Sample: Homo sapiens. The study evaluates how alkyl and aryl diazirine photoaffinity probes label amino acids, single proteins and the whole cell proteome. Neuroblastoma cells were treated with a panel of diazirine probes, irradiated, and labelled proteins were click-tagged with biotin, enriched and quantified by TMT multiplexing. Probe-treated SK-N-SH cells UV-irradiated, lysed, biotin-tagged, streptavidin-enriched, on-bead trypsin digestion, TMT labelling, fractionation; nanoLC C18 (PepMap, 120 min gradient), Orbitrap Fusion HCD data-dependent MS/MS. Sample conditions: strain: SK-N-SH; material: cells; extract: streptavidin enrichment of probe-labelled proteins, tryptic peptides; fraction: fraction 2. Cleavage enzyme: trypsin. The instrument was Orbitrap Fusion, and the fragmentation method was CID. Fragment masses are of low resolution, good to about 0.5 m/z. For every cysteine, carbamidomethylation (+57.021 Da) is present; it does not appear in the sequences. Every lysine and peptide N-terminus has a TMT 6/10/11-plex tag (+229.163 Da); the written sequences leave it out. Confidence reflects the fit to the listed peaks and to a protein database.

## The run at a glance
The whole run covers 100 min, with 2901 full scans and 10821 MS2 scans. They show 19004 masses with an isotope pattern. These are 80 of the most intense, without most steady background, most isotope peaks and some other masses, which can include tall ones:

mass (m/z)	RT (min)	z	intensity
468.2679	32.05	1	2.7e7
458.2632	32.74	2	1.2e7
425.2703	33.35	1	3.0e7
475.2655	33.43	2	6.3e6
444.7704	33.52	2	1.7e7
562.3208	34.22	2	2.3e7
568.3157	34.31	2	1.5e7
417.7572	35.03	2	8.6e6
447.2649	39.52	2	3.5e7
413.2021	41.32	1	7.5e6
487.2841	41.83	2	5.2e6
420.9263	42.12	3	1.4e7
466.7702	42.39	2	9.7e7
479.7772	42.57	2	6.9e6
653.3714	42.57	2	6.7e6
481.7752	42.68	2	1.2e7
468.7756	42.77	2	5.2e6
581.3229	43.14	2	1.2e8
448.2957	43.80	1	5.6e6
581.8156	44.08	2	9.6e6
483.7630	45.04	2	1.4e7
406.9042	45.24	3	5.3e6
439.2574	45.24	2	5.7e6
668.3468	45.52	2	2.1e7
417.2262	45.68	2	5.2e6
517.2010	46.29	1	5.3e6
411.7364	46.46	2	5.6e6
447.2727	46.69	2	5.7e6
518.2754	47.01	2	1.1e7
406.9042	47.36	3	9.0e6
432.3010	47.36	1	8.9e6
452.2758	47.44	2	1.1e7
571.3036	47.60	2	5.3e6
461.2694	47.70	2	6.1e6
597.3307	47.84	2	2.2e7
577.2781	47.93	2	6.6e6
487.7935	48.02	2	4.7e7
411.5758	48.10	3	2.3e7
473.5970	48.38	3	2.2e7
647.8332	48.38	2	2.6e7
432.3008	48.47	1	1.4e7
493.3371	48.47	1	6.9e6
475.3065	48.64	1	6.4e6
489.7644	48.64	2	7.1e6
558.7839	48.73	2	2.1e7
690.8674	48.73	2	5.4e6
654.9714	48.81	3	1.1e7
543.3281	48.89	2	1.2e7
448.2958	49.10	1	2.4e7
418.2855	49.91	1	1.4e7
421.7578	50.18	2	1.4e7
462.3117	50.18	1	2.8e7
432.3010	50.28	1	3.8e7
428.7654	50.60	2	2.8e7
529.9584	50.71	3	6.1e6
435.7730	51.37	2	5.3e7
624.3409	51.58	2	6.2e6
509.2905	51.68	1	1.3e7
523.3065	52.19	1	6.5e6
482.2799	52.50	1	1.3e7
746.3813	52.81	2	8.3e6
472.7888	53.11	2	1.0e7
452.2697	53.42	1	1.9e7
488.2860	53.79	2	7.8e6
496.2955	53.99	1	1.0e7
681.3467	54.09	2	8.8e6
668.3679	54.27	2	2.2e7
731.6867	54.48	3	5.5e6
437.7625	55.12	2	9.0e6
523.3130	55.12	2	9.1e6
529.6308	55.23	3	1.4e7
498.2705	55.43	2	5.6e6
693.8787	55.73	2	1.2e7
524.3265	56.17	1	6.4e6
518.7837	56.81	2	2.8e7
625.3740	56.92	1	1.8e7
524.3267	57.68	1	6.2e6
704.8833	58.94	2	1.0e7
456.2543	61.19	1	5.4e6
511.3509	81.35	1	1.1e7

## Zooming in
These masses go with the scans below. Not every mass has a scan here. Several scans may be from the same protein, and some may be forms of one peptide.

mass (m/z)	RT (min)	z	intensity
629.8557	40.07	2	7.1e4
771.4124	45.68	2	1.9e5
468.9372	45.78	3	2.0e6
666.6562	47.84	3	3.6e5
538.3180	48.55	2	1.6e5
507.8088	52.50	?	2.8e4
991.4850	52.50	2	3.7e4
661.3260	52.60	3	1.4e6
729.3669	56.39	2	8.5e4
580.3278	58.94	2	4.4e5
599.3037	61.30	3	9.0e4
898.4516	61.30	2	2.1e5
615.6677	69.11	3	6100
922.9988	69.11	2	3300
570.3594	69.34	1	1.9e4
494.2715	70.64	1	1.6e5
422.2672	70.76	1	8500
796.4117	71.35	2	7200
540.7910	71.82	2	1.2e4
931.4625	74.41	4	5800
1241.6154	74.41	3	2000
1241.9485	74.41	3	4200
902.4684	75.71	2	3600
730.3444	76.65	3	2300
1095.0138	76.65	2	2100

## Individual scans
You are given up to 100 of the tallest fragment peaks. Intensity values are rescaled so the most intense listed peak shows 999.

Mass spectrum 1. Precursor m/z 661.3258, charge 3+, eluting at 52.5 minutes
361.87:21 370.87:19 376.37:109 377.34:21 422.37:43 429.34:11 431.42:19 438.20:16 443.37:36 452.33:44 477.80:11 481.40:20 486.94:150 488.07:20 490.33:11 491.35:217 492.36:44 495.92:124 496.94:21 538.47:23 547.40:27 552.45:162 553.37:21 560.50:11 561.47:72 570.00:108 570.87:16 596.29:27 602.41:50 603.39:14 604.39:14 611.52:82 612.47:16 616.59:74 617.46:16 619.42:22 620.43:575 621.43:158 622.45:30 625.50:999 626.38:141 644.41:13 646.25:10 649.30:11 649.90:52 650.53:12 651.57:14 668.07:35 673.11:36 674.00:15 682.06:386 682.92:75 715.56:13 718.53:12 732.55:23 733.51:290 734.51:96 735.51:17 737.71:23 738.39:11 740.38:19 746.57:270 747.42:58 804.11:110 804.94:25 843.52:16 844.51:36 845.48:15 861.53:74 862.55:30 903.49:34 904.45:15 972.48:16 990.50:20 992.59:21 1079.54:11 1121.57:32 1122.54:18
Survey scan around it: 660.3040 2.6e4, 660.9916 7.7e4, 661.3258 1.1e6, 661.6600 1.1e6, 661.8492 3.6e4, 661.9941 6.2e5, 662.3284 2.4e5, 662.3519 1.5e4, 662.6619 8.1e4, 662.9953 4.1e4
Putative peptide: NHDGSYSMQIEDK (prob. 0.99)
Source protein: Methylcrotonoyl-CoA carboxylase subunit alpha, mitochondrial (MCCC1, Q96RQ3)
Interpreted peaks:
- b9^2+, 625.50
- y3, 620.43
- b10^2+, 682.06
- y4, 733.51
- b11^2+, 746.57
- y2, 491.35
- b8-H2O^2+, 552.45
- y3 isotope, 621.43
- b7-H2O^2+, 486.94
- b7^2+, 495.92
- b12^2+, 804.11
- y1, 376.37
- y4 isotope, 734.51
- y5, 861.53
- b8^2+, 561.47
- y3-H2O, 602.41
- b6^2+, 452.33
- y2 isotope, 492.36
- y5-NH3, 844.51
- b6, 903.49
- b8, 1121.57
- y5 isotope, 862.55
- b3, 596.29
- y1 isotope, 377.34
- y6, 992.59
- b2, 481.40
- b7, 990.50
- b8 isotope, 1122.54
- b6 isotope, 904.45
- y5-NH3 isotope, 845.48
- y3-H2O isotope, 603.39

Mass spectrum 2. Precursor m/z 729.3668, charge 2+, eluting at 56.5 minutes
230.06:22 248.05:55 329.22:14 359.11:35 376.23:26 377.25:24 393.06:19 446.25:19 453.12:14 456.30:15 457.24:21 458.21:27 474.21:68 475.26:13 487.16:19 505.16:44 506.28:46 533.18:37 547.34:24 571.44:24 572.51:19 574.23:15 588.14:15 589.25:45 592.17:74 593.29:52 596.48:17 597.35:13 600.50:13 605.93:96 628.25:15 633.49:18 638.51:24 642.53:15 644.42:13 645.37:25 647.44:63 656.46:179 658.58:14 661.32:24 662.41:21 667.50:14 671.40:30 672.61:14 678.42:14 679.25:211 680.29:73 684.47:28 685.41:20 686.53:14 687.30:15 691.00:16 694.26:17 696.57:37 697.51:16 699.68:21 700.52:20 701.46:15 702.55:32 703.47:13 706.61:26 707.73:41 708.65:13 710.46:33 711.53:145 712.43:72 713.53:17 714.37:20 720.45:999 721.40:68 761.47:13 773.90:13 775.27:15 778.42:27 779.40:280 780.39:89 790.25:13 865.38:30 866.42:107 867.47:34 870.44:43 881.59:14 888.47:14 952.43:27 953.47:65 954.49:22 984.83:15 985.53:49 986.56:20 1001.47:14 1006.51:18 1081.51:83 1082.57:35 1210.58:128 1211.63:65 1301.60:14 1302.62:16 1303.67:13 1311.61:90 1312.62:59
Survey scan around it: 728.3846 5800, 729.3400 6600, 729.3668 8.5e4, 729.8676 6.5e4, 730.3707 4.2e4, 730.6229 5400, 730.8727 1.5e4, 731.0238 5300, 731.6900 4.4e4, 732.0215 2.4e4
Putative peptide: YLSSVSSQETQ (prob. 0.99)
Source protein: Methylcrotonoyl-CoA carboxylase subunit alpha, mitochondrial (MCCC1, Q96RQ3)
Interpreted peaks:
- precursor-H2O^2+, 720.45
- b5, 779.40
- y6, 679.25
- b9, 1210.58
- b6, 866.42
- b10, 1311.61
- b5 isotope, 780.39
- b8, 1081.51
- y5, 592.17
- b4, 680.29
- b7, 953.47
- b9 isotope, 1211.63
- b10 isotope, 1312.62
- y2, 248.05
- b3, 593.29
- b2, 506.28
- y4, 505.16
- y3-H2O, 359.11
- b8 isotope, 1082.57
- b6 isotope, 867.47
- y8, 865.38
- y7, 778.42
- y9, 952.43
- y6-H2O, 661.32
- b7 isotope, 954.49
- y2-H2O, 230.06

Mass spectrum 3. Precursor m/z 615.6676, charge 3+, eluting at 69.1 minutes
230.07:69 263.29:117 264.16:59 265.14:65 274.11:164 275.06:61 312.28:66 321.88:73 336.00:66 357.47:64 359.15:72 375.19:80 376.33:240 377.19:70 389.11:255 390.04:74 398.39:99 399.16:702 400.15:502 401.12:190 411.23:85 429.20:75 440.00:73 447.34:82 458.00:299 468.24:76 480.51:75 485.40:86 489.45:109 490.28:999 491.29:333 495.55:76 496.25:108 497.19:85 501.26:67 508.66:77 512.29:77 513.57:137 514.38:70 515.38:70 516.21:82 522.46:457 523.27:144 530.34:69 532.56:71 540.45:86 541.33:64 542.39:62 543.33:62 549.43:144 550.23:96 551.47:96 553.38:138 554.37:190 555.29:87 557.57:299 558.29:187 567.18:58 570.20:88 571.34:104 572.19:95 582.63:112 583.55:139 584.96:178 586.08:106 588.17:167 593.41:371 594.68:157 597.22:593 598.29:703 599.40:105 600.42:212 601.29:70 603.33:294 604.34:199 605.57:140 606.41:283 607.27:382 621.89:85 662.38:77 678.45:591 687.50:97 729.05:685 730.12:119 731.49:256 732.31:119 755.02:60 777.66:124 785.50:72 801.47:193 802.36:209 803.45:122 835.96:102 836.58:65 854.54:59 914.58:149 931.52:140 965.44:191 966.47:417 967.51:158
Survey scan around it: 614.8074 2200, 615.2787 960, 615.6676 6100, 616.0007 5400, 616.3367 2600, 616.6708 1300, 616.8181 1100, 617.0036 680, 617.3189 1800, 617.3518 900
Putative peptide: EQISNLEAQITDVR (prob. 0.99)
Source protein: Keratin, type I cytoskeletal 9 (KRT9, P35527) (or a close relative), a common contaminant
Interpreted peaks:
- y4, 490.28
- b11^2+, 729.05
- b10^2+, 678.45
- b7^2+, 522.46
- y4 isotope, 491.29
- y5, 603.33
- y6, 731.49
- y3, 389.11
- b3, 600.42
- b5, 801.47
- y2, 274.11
- b6, 914.58
- y8, 931.52
- y6 isotope, 732.31
- b13^2+, 835.96
- b4, 687.50
- b9^2+, 621.89
- y3 isotope, 390.04
- b1, 359.15
- b3 isotope, 601.29

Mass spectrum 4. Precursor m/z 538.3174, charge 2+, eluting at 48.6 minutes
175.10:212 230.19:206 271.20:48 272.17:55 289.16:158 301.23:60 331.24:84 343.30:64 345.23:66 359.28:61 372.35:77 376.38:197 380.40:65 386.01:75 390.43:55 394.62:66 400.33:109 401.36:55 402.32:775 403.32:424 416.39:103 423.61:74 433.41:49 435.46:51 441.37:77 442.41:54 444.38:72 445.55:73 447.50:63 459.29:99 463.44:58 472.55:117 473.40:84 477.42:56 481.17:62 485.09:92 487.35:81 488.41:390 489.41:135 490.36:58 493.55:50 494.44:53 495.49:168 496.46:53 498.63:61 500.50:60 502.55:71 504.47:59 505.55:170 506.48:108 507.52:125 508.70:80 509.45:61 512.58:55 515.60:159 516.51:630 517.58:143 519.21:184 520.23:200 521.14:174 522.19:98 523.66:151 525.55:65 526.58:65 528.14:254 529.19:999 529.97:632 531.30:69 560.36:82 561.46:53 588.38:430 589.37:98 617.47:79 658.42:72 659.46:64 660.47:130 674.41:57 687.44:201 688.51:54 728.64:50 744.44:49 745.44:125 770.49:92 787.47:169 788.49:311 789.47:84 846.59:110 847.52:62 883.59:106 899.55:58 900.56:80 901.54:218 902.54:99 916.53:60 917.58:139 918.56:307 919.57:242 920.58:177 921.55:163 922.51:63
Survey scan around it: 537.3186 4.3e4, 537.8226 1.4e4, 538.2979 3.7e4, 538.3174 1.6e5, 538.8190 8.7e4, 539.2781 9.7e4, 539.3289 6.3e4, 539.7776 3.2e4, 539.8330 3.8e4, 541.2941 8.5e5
Putative peptide: TQEVTLR (prob. 0.98)
Source protein: Peroxidasin homolog (PXDN, Q92626)
Interpreted peaks:
- precursor-H2O^2+, 529.19
- b3, 588.38
- y4, 488.41
- b5, 788.49
- b6, 901.54
- y1, 175.10
- b4, 687.44
- y4 isotope, 489.41
- y6, 745.44
- b6-H2O, 883.59
- b2, 459.29
- b6 isotope, 902.54
- b3 isotope, 589.37
- b5-H2O, 770.49
- b5 isotope, 789.47
- b1, 331.24
- a3, 560.36
- y5, 617.47
- b2-H2O, 441.37
- y3-NH3, 372.35
- b4 isotope, 688.51
- y2-NH3, 271.20

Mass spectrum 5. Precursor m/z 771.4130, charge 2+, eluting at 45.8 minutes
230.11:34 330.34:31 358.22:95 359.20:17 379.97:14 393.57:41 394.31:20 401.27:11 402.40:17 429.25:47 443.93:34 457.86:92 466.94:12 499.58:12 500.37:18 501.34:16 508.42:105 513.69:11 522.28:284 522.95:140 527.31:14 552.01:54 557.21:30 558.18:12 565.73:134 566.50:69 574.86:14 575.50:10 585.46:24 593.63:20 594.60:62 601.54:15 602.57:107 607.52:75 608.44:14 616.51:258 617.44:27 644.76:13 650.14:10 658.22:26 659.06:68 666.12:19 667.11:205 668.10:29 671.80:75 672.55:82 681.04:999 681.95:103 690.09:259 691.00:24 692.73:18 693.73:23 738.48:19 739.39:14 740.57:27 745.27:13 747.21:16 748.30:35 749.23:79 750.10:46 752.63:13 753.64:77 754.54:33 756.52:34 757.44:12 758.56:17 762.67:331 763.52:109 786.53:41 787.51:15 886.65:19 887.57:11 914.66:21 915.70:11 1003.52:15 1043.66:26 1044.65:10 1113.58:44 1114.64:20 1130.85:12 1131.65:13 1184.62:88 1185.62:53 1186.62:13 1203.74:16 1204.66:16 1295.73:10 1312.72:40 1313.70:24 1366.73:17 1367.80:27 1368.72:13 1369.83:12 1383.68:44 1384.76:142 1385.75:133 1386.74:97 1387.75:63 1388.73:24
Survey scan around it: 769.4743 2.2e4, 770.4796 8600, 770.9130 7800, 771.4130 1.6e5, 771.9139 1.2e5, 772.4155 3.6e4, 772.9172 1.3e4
Putative peptide: QAKQESTEY (prob. 0.99)
Source protein: Vimentin (VIM, P08670)
Interpreted peaks:
- b8^2+, 681.04
- precursor-H2O^2+, 762.67
- b5^2+, 522.28
- b7^2+, 616.51
- b6^2+, 565.73
- b1, 358.22
- b4^2+, 457.86
- y8, 1184.62
- y8 isotope, 1185.62
- b2, 429.25
- b3, 786.53
- a1, 330.34
- b5, 1043.66
- b4, 914.66
- b1 isotope, 359.20
- b3 isotope, 787.51
- b4 isotope, 915.70
- b5 isotope, 1044.65

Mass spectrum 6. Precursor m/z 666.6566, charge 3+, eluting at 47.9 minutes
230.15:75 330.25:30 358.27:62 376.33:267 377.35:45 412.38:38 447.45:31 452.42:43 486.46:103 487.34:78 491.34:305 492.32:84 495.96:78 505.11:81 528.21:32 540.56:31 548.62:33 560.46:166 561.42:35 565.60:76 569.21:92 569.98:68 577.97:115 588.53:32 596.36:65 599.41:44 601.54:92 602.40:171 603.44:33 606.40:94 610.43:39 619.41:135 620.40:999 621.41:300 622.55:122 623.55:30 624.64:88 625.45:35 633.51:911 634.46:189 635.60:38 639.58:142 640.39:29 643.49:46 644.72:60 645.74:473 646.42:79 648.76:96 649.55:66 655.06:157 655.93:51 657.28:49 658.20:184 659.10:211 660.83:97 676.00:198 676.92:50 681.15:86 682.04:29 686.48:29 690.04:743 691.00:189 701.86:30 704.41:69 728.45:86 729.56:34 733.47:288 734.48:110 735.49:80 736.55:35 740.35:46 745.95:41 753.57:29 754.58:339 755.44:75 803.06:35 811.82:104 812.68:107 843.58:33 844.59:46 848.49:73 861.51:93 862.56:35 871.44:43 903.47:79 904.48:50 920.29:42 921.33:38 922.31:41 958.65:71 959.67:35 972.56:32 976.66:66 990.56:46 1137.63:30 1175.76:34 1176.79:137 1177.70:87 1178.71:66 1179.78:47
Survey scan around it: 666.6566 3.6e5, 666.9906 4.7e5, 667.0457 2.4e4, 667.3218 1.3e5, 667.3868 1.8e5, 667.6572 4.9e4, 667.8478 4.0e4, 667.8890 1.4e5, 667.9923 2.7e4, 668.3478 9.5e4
Against scan 1, this peptide measures about 15.99 Da heavier. Recurring here: that scan's b3, b6, y1, y2, y3, y4 and y5. Shifted by that mass, divided by the ion's charge: scan 1's b8 to 1137.63, b8^2+ to 569.21, b9^2+ to 633.51, b10^2+ to 690.04, b11^2+ to 754.58.
Putative peptide: NHDGSYSM(ox)QIEDK (prob. 0.99)
Source protein: Methylcrotonoyl-CoA carboxylase subunit alpha, mitochondrial (MCCC1, Q96RQ3)
Interpreted peaks:
- y3, 620.40
- b9^2+, 633.51
- b10^2+, 690.04
- b11^2+, 754.58
- y2, 491.34
- y3 isotope, 621.41
- y4, 733.47
- y1, 376.33
- y3-H2O, 602.40
- b8-H2O^2+, 560.46
- y4 isotope, 734.48
- b12^2+, 811.82
- precursor-H2O^3+, 660.83
- y5, 861.51
- b8^2+, 569.21
- y2 isotope, 492.32
- y6^2+, 505.11
- b6, 903.47
- b3, 596.36
- b6 isotope, 904.48
- b5, 740.35
- y1 isotope, 377.35
- y5 isotope, 862.56
- b8, 1137.63
- y10^2+, 701.86

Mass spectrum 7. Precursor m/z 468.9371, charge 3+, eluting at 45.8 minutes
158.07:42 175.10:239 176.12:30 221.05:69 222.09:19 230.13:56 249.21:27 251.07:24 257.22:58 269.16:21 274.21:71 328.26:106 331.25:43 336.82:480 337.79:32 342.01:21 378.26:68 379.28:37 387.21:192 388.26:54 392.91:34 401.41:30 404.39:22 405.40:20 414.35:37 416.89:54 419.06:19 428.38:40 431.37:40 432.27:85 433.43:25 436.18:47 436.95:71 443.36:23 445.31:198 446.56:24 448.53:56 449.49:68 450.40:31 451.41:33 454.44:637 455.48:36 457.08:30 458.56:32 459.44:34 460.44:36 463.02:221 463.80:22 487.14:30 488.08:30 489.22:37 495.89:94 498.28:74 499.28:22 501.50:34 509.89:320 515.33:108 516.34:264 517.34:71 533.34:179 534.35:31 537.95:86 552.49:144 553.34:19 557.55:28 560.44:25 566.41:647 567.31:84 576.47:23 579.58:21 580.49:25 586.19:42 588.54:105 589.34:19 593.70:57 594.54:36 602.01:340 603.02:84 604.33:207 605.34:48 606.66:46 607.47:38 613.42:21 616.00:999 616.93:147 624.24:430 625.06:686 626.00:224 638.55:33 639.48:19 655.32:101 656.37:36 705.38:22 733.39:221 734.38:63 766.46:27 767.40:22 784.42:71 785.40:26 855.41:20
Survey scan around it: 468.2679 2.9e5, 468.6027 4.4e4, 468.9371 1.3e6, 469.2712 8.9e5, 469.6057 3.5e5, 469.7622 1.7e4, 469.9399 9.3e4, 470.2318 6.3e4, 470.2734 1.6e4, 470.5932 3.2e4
Putative peptide: TTTAEREIVR (prob. 0.99)
Source protein: Actin, cytoplasmic 2 (ACTG1, P63261) (or a close relative)
Interpreted peaks:
- b9^2+, 616.00
- b8^2+, 566.41
- y5^2+, 336.82
- b7^2+, 509.89
- y4, 516.34
- y1, 175.10
- b5, 733.39
- precursor-H2O^3+, 463.02
- b4, 604.33
- b6^2+, 445.31
- y3, 387.21
- b3, 533.34
- b3-H2O, 515.33
- y9^2+, 537.95
- b2, 432.27
- y4-H2O, 498.28
- y4 isotope, 517.34
- y2, 274.21
- b5 isotope, 734.38
- y3 isotope, 388.26
- b4 isotope, 605.34
- b1, 331.25
- b3 isotope, 534.35
- b2 isotope, 433.43

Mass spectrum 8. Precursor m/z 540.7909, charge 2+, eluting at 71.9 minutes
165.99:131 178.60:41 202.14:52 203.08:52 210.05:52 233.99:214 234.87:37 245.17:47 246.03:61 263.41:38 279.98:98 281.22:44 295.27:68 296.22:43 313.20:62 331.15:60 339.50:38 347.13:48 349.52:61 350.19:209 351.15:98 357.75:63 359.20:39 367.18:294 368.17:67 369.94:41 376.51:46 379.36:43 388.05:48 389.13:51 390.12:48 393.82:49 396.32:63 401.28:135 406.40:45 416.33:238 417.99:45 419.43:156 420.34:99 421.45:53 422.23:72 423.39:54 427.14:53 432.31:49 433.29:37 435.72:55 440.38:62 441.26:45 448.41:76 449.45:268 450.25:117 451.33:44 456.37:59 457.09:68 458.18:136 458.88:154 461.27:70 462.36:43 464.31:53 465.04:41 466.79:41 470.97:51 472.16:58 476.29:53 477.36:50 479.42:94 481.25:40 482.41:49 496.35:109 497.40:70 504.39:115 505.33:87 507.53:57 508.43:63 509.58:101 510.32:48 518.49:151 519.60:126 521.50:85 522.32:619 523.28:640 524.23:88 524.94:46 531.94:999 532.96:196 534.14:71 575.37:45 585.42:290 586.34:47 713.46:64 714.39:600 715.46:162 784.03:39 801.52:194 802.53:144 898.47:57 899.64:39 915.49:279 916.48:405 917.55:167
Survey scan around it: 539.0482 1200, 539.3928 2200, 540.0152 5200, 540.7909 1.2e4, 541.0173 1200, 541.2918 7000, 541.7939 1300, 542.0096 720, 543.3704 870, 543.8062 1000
Putative peptide: ELLESNF (prob. 0.98)
Source protein: PAT complex subunit CCDC47 (CCDC47, Q96A33)
Interpreted peaks:
- precursor-H2O^2+, 531.94
- b4, 714.39
- y3, 367.18
- b3, 585.42
- b6, 915.49
- y3-NH3, 350.19
- b5, 801.52
- b4 isotope, 715.46
- y1, 165.99
- y4, 496.35
- y3 isotope, 368.17
- a1, 331.15
- b6-NH3, 898.47
- b3 isotope, 586.34
- b6-NH3 isotope, 899.64
- b1, 359.20

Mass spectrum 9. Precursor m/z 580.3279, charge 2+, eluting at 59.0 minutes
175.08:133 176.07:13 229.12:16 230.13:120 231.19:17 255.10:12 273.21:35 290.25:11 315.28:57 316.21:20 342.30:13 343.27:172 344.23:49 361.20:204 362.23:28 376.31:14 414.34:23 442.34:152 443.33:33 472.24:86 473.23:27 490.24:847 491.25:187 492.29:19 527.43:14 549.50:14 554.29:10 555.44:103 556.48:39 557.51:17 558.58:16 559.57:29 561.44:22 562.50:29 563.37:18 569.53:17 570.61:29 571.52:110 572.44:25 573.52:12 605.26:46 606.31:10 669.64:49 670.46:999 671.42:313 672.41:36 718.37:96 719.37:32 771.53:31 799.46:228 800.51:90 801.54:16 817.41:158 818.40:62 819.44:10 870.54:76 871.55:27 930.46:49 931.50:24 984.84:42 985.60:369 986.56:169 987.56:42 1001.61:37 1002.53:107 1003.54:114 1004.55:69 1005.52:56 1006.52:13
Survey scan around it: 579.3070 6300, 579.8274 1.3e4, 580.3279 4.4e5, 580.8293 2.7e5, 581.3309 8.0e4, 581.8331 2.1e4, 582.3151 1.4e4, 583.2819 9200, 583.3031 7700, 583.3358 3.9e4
Putative peptide: LVLDEADR (prob. 0.98)
Source protein: Probable ATP-dependent RNA helicase DDX5 (DDX5, P17844) (or a close relative)
Interpreted peaks:
- b4, 670.46
- y4, 490.24
- b7, 985.60
- b4 isotope, 671.42
- b5, 799.46
- y3, 361.20
- y4 isotope, 491.25
- b1, 343.27
- b7 isotope, 986.56
- y7, 817.41
- b2, 442.34
- y1, 175.08
- precursor-H2O^2+, 571.52
- b3, 555.44
- y6, 718.37
- b5 isotope, 800.51
- y4-H2O, 472.24
- b6, 870.54
- y7 isotope, 818.40
- a1, 315.28
- y5, 605.26
- b3 isotope, 556.48
- y2-NH3, 273.21
- b2 isotope, 443.33
- y6 isotope, 719.37
- a5, 771.53
- y3 isotope, 362.23
- b6 isotope, 871.55
- a2, 414.34
- y5 isotope, 606.31

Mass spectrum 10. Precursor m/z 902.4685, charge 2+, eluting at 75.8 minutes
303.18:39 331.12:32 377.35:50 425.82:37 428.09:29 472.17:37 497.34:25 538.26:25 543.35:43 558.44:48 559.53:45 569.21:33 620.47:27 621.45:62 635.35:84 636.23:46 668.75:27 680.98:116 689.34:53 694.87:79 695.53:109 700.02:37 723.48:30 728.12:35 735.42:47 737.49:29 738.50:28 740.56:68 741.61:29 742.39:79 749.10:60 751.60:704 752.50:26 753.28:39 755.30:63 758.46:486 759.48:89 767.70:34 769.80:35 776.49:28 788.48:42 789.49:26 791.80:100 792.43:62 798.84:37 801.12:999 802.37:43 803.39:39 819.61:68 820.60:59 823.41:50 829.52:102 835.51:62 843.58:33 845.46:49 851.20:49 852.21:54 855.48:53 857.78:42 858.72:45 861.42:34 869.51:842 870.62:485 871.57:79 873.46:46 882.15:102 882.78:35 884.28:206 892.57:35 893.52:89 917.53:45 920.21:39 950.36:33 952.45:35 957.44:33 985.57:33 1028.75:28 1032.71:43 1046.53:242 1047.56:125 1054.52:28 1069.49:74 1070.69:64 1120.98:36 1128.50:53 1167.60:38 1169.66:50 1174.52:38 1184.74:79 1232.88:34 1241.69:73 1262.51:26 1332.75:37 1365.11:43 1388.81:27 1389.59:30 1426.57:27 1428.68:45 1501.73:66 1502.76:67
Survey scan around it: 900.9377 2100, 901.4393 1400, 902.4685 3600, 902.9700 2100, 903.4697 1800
Putative peptide: ELASQPDVDGFLVGGA (prob. 0.99)
Source protein: Triosephosphate isomerase (TPI1, P60174)
Interpreted peaks:
- b5, 758.46
- y11, 1046.53
- y11 isotope, 1047.56
- b5 isotope, 759.48
- precursor-H2O^2+, 893.52
- b9, 1184.74
- b10, 1241.69
- b12 isotope, 1502.76
- b12, 1501.73
- b6, 855.48
- y8, 735.42
- b3, 543.35
- y4, 303.18
- y12, 1174.52
- b9-NH3, 1167.60
- y14, 1332.75
- b7-H2O, 952.45
- y7, 620.47
- b11, 1388.81

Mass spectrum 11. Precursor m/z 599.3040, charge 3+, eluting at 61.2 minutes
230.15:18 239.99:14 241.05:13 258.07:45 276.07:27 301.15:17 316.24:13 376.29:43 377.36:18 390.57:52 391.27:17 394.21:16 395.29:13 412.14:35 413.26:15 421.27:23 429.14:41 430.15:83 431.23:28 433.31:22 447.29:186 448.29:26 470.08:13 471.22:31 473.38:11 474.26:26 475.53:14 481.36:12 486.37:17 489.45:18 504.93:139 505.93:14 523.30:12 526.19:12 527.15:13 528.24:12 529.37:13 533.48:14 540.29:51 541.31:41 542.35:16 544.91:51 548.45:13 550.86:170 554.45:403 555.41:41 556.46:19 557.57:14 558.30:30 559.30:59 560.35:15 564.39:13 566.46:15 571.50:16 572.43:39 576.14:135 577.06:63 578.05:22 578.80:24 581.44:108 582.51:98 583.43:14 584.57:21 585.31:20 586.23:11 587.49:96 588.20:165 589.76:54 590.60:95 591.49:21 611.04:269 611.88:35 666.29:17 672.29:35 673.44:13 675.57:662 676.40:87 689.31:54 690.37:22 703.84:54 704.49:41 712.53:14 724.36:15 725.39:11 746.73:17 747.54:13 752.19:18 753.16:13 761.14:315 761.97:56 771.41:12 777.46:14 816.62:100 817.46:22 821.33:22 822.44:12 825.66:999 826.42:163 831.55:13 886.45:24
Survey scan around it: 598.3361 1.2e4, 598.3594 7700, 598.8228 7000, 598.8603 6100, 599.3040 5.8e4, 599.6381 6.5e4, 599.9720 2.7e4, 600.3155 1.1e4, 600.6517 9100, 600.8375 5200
Putative peptide: LGEHNIDVLEGNEQ (prob. 0.99)
Source protein: Trypsin (P00761, Sus scrofa), a common contaminant
Interpreted peaks:
- b13^2+, 825.66
- b10^2+, 675.57
- b8^2+, 554.45
- b12^2+, 761.14
- b9^2+, 611.04
- y4, 447.29
- b7^2+, 504.93
- y5, 576.14
- b13-H2O^2+, 816.62
- y4-NH3, 430.15
- y5 isotope, 577.06
- y6, 689.31
- y5-H2O, 558.30
- y4-NH3 isotope, 431.23
- y2, 276.07
- y4 isotope, 448.29
- y6 isotope, 690.37

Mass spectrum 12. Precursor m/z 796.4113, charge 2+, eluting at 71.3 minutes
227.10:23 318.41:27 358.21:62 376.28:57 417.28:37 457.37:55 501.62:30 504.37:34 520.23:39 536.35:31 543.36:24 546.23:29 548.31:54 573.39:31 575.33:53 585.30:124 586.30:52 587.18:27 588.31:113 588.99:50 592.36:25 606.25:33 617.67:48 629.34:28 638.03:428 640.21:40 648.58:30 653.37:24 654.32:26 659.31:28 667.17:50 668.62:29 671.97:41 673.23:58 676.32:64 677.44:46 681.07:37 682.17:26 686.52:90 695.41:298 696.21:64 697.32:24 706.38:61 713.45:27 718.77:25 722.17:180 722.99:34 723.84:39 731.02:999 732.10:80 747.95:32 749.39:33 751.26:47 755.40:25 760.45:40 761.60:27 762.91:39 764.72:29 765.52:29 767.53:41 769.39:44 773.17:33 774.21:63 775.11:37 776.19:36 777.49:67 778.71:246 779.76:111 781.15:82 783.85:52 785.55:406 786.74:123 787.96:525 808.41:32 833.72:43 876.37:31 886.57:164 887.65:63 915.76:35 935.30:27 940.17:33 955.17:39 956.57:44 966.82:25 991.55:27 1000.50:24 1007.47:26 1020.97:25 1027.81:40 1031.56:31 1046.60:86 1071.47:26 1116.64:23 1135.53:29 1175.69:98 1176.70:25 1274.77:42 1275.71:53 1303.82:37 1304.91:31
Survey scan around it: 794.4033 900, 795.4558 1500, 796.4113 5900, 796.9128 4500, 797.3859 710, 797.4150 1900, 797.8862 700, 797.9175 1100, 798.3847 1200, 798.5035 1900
Putative peptide: QVQSLTCEVDAL (prob. 0.99)
Source protein: Vimentin (VIM, P08670)
Interpreted peaks:
- b5, 785.55
- b6, 886.57
- b3, 585.30
- b5 isotope, 786.74
- b8, 1175.69
- b7, 1046.60
- b6 isotope, 887.65
- b1, 358.21
- y6, 706.38
- b2, 457.37
- b3 isotope, 586.30
- b9, 1274.77
- b5-H2O, 767.53
- y4, 417.28
- y5, 546.23
- y10, 1135.53
- b4-H2O, 654.32
- y9, 1007.47
- b8 isotope, 1176.70

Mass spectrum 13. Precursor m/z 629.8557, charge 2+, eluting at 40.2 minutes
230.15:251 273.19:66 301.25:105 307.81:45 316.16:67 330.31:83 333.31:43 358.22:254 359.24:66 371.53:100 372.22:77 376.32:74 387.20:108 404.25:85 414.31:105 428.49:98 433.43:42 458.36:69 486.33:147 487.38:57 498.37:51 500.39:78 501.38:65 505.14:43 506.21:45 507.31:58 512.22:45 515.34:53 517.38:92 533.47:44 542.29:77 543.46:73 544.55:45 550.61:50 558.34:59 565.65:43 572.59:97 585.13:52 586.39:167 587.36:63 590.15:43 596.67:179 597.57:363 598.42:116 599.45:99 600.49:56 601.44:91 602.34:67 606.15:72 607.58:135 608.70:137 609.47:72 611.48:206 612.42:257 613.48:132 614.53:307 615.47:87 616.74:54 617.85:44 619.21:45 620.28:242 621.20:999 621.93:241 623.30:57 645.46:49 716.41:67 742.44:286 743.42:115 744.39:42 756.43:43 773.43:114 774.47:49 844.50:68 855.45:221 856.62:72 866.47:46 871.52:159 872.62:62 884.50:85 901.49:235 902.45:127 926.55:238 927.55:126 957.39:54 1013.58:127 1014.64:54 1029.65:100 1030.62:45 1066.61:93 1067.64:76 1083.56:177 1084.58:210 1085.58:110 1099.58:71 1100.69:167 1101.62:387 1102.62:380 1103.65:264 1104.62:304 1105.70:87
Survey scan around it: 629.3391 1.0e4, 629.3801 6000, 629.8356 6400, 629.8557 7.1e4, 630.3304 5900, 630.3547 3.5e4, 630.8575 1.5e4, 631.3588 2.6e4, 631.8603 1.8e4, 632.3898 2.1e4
Putative peptide: QQQQLASAR (prob. 0.99)
Source protein: Chromatin target of PRMT1 protein (CHTOP, Q9Y3Y2)
Interpreted peaks:
- precursor-H2O^2+, 621.20
- b3, 614.53
- b4, 742.44
- b1, 358.22
- b6, 926.55
- y8, 901.49
- b5, 855.45
- b8, 1084.58
- a3, 586.39
- b2, 486.33
- y8 isotope, 902.45
- b7, 1013.58
- b6 isotope, 927.55
- b4 isotope, 743.42
- y7, 773.43
- b8 isotope, 1085.58
- y4-NH3 or y7^2+, 387.20
- b8-H2O, 1066.61
- y5, 517.38
- b3 isotope, 615.47
- y8-NH3, 884.50
- y4, 404.25
- a1, 330.31
- y5-NH3, 500.39
- b5 isotope, 856.62
- a2, 458.36
- y3-NH3, 316.16
- b1 isotope, 359.24
- b2 isotope, 487.38
- b7 isotope, 1014.64
- y7 isotope, 774.47
- y6, 645.46
- y7-NH3, 756.43
- y3, 333.31

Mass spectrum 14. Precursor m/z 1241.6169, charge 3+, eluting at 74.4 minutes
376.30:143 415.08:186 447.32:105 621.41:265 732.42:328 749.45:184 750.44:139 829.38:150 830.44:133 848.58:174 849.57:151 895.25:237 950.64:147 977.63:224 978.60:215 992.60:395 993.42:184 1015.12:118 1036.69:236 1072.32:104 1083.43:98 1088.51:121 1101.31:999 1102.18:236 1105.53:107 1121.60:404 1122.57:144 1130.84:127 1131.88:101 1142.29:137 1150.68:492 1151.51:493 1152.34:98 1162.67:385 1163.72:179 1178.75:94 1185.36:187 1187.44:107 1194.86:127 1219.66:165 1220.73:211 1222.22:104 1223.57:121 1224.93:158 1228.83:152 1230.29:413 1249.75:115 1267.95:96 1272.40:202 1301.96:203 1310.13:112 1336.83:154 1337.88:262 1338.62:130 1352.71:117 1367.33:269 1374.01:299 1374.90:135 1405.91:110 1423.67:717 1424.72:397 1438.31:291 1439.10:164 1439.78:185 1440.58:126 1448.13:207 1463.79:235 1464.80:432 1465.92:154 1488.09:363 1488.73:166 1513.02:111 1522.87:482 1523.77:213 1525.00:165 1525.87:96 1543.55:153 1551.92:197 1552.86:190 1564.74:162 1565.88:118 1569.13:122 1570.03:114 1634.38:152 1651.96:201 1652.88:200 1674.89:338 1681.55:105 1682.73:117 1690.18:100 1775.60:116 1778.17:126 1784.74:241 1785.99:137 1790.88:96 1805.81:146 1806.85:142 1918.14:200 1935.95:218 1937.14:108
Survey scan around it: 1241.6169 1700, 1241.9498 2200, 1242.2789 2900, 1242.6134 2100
Putative peptide: DIENQYETQITQIEHEVSSSGQEVQSSAK (prob. 0.99)
Source protein: Keratin, type I cytoskeletal 9 (KRT9, P35527) (or a close relative), a common contaminant
Interpreted peaks:
- b16^2+, 1101.31
- y12, 1423.67
- b17^2+, 1150.68
- y13, 1522.87
- b7, 1121.60
- y12 isotope, 1424.72
- b6, 992.60
- y9, 1162.67
- b24^2+, 1488.09
- y5-NH3 or b10^2+, 732.42
- b22^2+, 1374.01
- b23^2+, 1438.31
- y4, 621.41
- y15^2+, 895.25
- b15^2+, 1036.69
- b10, 1463.79
- y7, 977.63
- y13 isotope, 1523.77
- y22^2+, 1301.96
- y14, 1651.96
- y16, 1918.14
- y14 isotope, 1652.88
- b25^2+, 1551.92
- b6 isotope, 993.42
- y5, 749.45
- y9 isotope, 1163.72
- y6, 848.58
- b11, 1564.74
- y11, 1336.83
- b19-H2O^2+, 1228.83
- b7 isotope, 1122.57
- y1, 376.30
- y19^2+, 1130.84
- y26^2+, 1569.13
- b11 isotope, 1565.88
- y10, 1249.75
- y20^2+, 1187.44
- y8, 1105.53
- y2, 447.32
- y28^2+, 1690.18

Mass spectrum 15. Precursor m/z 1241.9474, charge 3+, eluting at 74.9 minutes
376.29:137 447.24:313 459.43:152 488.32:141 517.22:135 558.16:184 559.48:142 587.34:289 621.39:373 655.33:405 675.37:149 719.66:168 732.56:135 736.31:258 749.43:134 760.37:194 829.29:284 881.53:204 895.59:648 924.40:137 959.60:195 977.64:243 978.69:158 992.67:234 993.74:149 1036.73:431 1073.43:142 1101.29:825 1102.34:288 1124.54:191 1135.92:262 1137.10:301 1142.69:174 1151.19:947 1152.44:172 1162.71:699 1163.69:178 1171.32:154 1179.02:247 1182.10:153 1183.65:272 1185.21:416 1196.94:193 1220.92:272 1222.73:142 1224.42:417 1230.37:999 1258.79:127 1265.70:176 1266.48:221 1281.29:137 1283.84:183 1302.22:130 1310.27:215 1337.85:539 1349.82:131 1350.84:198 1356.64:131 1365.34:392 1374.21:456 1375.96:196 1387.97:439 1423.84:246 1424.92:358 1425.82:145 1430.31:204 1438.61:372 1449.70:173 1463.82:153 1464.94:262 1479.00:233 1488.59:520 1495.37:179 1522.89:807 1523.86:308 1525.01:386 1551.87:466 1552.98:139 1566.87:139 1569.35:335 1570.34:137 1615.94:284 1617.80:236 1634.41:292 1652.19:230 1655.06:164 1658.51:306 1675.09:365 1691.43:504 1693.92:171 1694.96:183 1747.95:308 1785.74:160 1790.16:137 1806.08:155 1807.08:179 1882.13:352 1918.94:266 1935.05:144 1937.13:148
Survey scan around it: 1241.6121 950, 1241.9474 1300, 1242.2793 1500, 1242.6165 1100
Against scan 14, this peptide measures about 0.99 Da heavier. Shared peaks include that scan's y1, y2, y4, y5, y7, y15^2+, y22^2+ and y26^2+.
Putative peptide: DIENQYETQITQIEHEVSSSGQ(deam)EVQSSAK (prob. 0.70) / DIENQYETQITQ(deam)IEHEVSSSGQEVQSSAK (prob. 0.10) / anything else (prob. 0.20)
The doubt is over which residue is modified.
Source protein: Keratin, type I cytoskeletal 9 (KRT9, P35527) (or a close relative), a common contaminant, if the peptide is right
Interpreted peaks (first sequence):
- b16^2+, 1101.29
- y15^2+, 895.59
- y11, 1337.85
- b24^2+, 1488.59
- b22^2+, 1374.21
- b15^2+, 1036.73
- b18-H2O^2+, 1185.21
- b22-H2O^2+, 1365.34
- y4, 621.39
- b23^2+, 1438.61
- b28^2+, 1675.09
- y12, 1424.92
- y26^2+, 1569.35
- y2, 447.24
- b3, 587.34
- y16, 1918.94
- y7, 977.64
- b6, 992.67
- b9, 1350.84
- b13 isotope, 1807.08
- y7 isotope, 978.69
- b13, 1806.08
- b10, 1463.82
- b6 isotope, 993.74
- y12 isotope, 1425.82
- b14, 1935.05
- b8, 1222.73
- a3, 559.48
- y1, 376.29
- b20^2+, 1281.29
- y5-NH3 or b10^2+, 732.56
- y5, 749.43
- y22^2+, 1302.22

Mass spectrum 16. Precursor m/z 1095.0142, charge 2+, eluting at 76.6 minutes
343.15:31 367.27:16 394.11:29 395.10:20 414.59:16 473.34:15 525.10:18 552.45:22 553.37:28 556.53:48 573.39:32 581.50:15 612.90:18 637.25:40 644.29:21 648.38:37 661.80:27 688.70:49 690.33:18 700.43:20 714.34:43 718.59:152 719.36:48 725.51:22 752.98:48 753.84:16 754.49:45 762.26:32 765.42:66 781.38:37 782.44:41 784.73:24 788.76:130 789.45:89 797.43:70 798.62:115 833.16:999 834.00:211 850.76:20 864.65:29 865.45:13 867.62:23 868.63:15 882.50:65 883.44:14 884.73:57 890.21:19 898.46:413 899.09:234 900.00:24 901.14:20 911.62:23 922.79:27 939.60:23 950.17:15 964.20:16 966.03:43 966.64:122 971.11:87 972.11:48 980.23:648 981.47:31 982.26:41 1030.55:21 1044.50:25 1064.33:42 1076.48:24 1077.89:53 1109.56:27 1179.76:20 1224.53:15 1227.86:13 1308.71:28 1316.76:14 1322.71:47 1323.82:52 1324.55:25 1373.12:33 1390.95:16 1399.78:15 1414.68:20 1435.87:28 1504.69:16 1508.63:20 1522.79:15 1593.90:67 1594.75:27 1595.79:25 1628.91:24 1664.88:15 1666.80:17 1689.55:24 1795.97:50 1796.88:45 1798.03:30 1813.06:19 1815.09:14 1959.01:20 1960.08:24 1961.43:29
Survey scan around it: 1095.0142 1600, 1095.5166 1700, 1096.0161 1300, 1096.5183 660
Putative peptide: HGEEVTPEDVLSAAMYPD (prob. 0.99)
Source protein: Pyruvate carboxylase, mitochondrial (PC, P11498)
Interpreted peaks:
- b14^2+, 833.16
- b16^2+, 980.23
- b15^2+, 898.46
- b11^2+, 718.59
- b13-H2O^2+, 788.76
- y9, 966.64
- b16-H2O^2+, 971.11
- b13, 1593.90
- b6, 882.50
- b15, 1795.97
- b10, 1322.71
- y7, 754.49
- b15 isotope, 1796.88
- b5, 781.38
- y3, 394.11
- b6-H2O, 864.65
- b11, 1435.87
- b3, 553.37
- b13 isotope, 1594.75
- b16 isotope, 1960.08
- y8, 867.62
- b16, 1959.01
- b1, 367.27
- b14, 1664.88
- y8 isotope, 868.63
- b12, 1522.79
- b6 isotope, 883.44
- b6-H2O isotope, 865.45

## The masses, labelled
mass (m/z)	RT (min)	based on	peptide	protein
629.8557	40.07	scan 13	QQQQLASAR	CHTOP
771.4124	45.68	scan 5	QAKQESTEY	VIM
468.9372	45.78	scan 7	TTTAEREIVR	ACTG1 (or a close relative)
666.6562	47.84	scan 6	NHDGSYSM(ox)QIEDK	MCCC1
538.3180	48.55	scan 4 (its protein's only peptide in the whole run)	TQEVTLR	PXDN (rests on one peptide)
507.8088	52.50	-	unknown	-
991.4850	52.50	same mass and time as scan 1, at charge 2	NHDGSYSMQIEDK	MCCC1
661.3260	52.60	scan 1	NHDGSYSMQIEDK	MCCC1
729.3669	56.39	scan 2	YLSSVSSQETQ	MCCC1
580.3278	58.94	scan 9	LVLDEADR	DDX5 (or a close relative)
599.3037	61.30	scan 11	LGEHNIDVLEGNEQ	Trypsin (P00761) of Sus scrofa, a contaminant
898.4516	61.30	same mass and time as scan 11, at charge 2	LGEHNIDVLEGNEQ	Trypsin (P00761) of Sus scrofa, a contaminant
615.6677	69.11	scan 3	EQISNLEAQITDVR	KRT9 (or a close relative), a contaminant
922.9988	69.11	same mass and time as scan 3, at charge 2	EQISNLEAQITDVR	KRT9 (or a close relative), a contaminant
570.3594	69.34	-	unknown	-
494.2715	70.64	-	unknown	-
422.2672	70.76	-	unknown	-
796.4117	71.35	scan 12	QVQSLTCEVDAL	VIM
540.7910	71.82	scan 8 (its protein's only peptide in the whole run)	ELLESNF	CCDC47 (rests on one peptide)
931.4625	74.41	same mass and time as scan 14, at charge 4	DIENQYETQITQIEHEVSSSGQEVQSSAK	KRT9 (or a close relative), a contaminant
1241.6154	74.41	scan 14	DIENQYETQITQIEHEVSSSGQEVQSSAK	KRT9 (or a close relative), a contaminant
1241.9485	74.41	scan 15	DIENQYETQITQIEHEVSSSGQ(deam)EVQSSAK (uncertain)	KRT9 (or a close relative), a contaminant, if the peptide is right
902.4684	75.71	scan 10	ELASQPDVDGFLVGGA	TPI1
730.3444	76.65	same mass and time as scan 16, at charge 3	HGEEVTPEDVLSAAMYPD	PC
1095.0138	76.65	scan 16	HGEEVTPEDVLSAAMYPD	PC

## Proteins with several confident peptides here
- Scans 1, 2 and 6: 2 peptides of Methylcrotonoyl-CoA carboxylase subunit alpha, mitochondrial (MCCC1, Q96RQ3). These scans cover residues 569-581 and 636-646 of its 725 residues.
- Scans 3 and 14: 2 peptides of Keratin, type I cytoskeletal 9 (KRT9, P35527), a common contaminant. These scans cover residues 340-368 and 414-427 of its 623 residues. Scan 15 may belong here too.
- Scans 5 and 12: 2 peptides of Vimentin (VIM, P08670). These scans cover residues 311-319 and 322-333 of its 466 residues.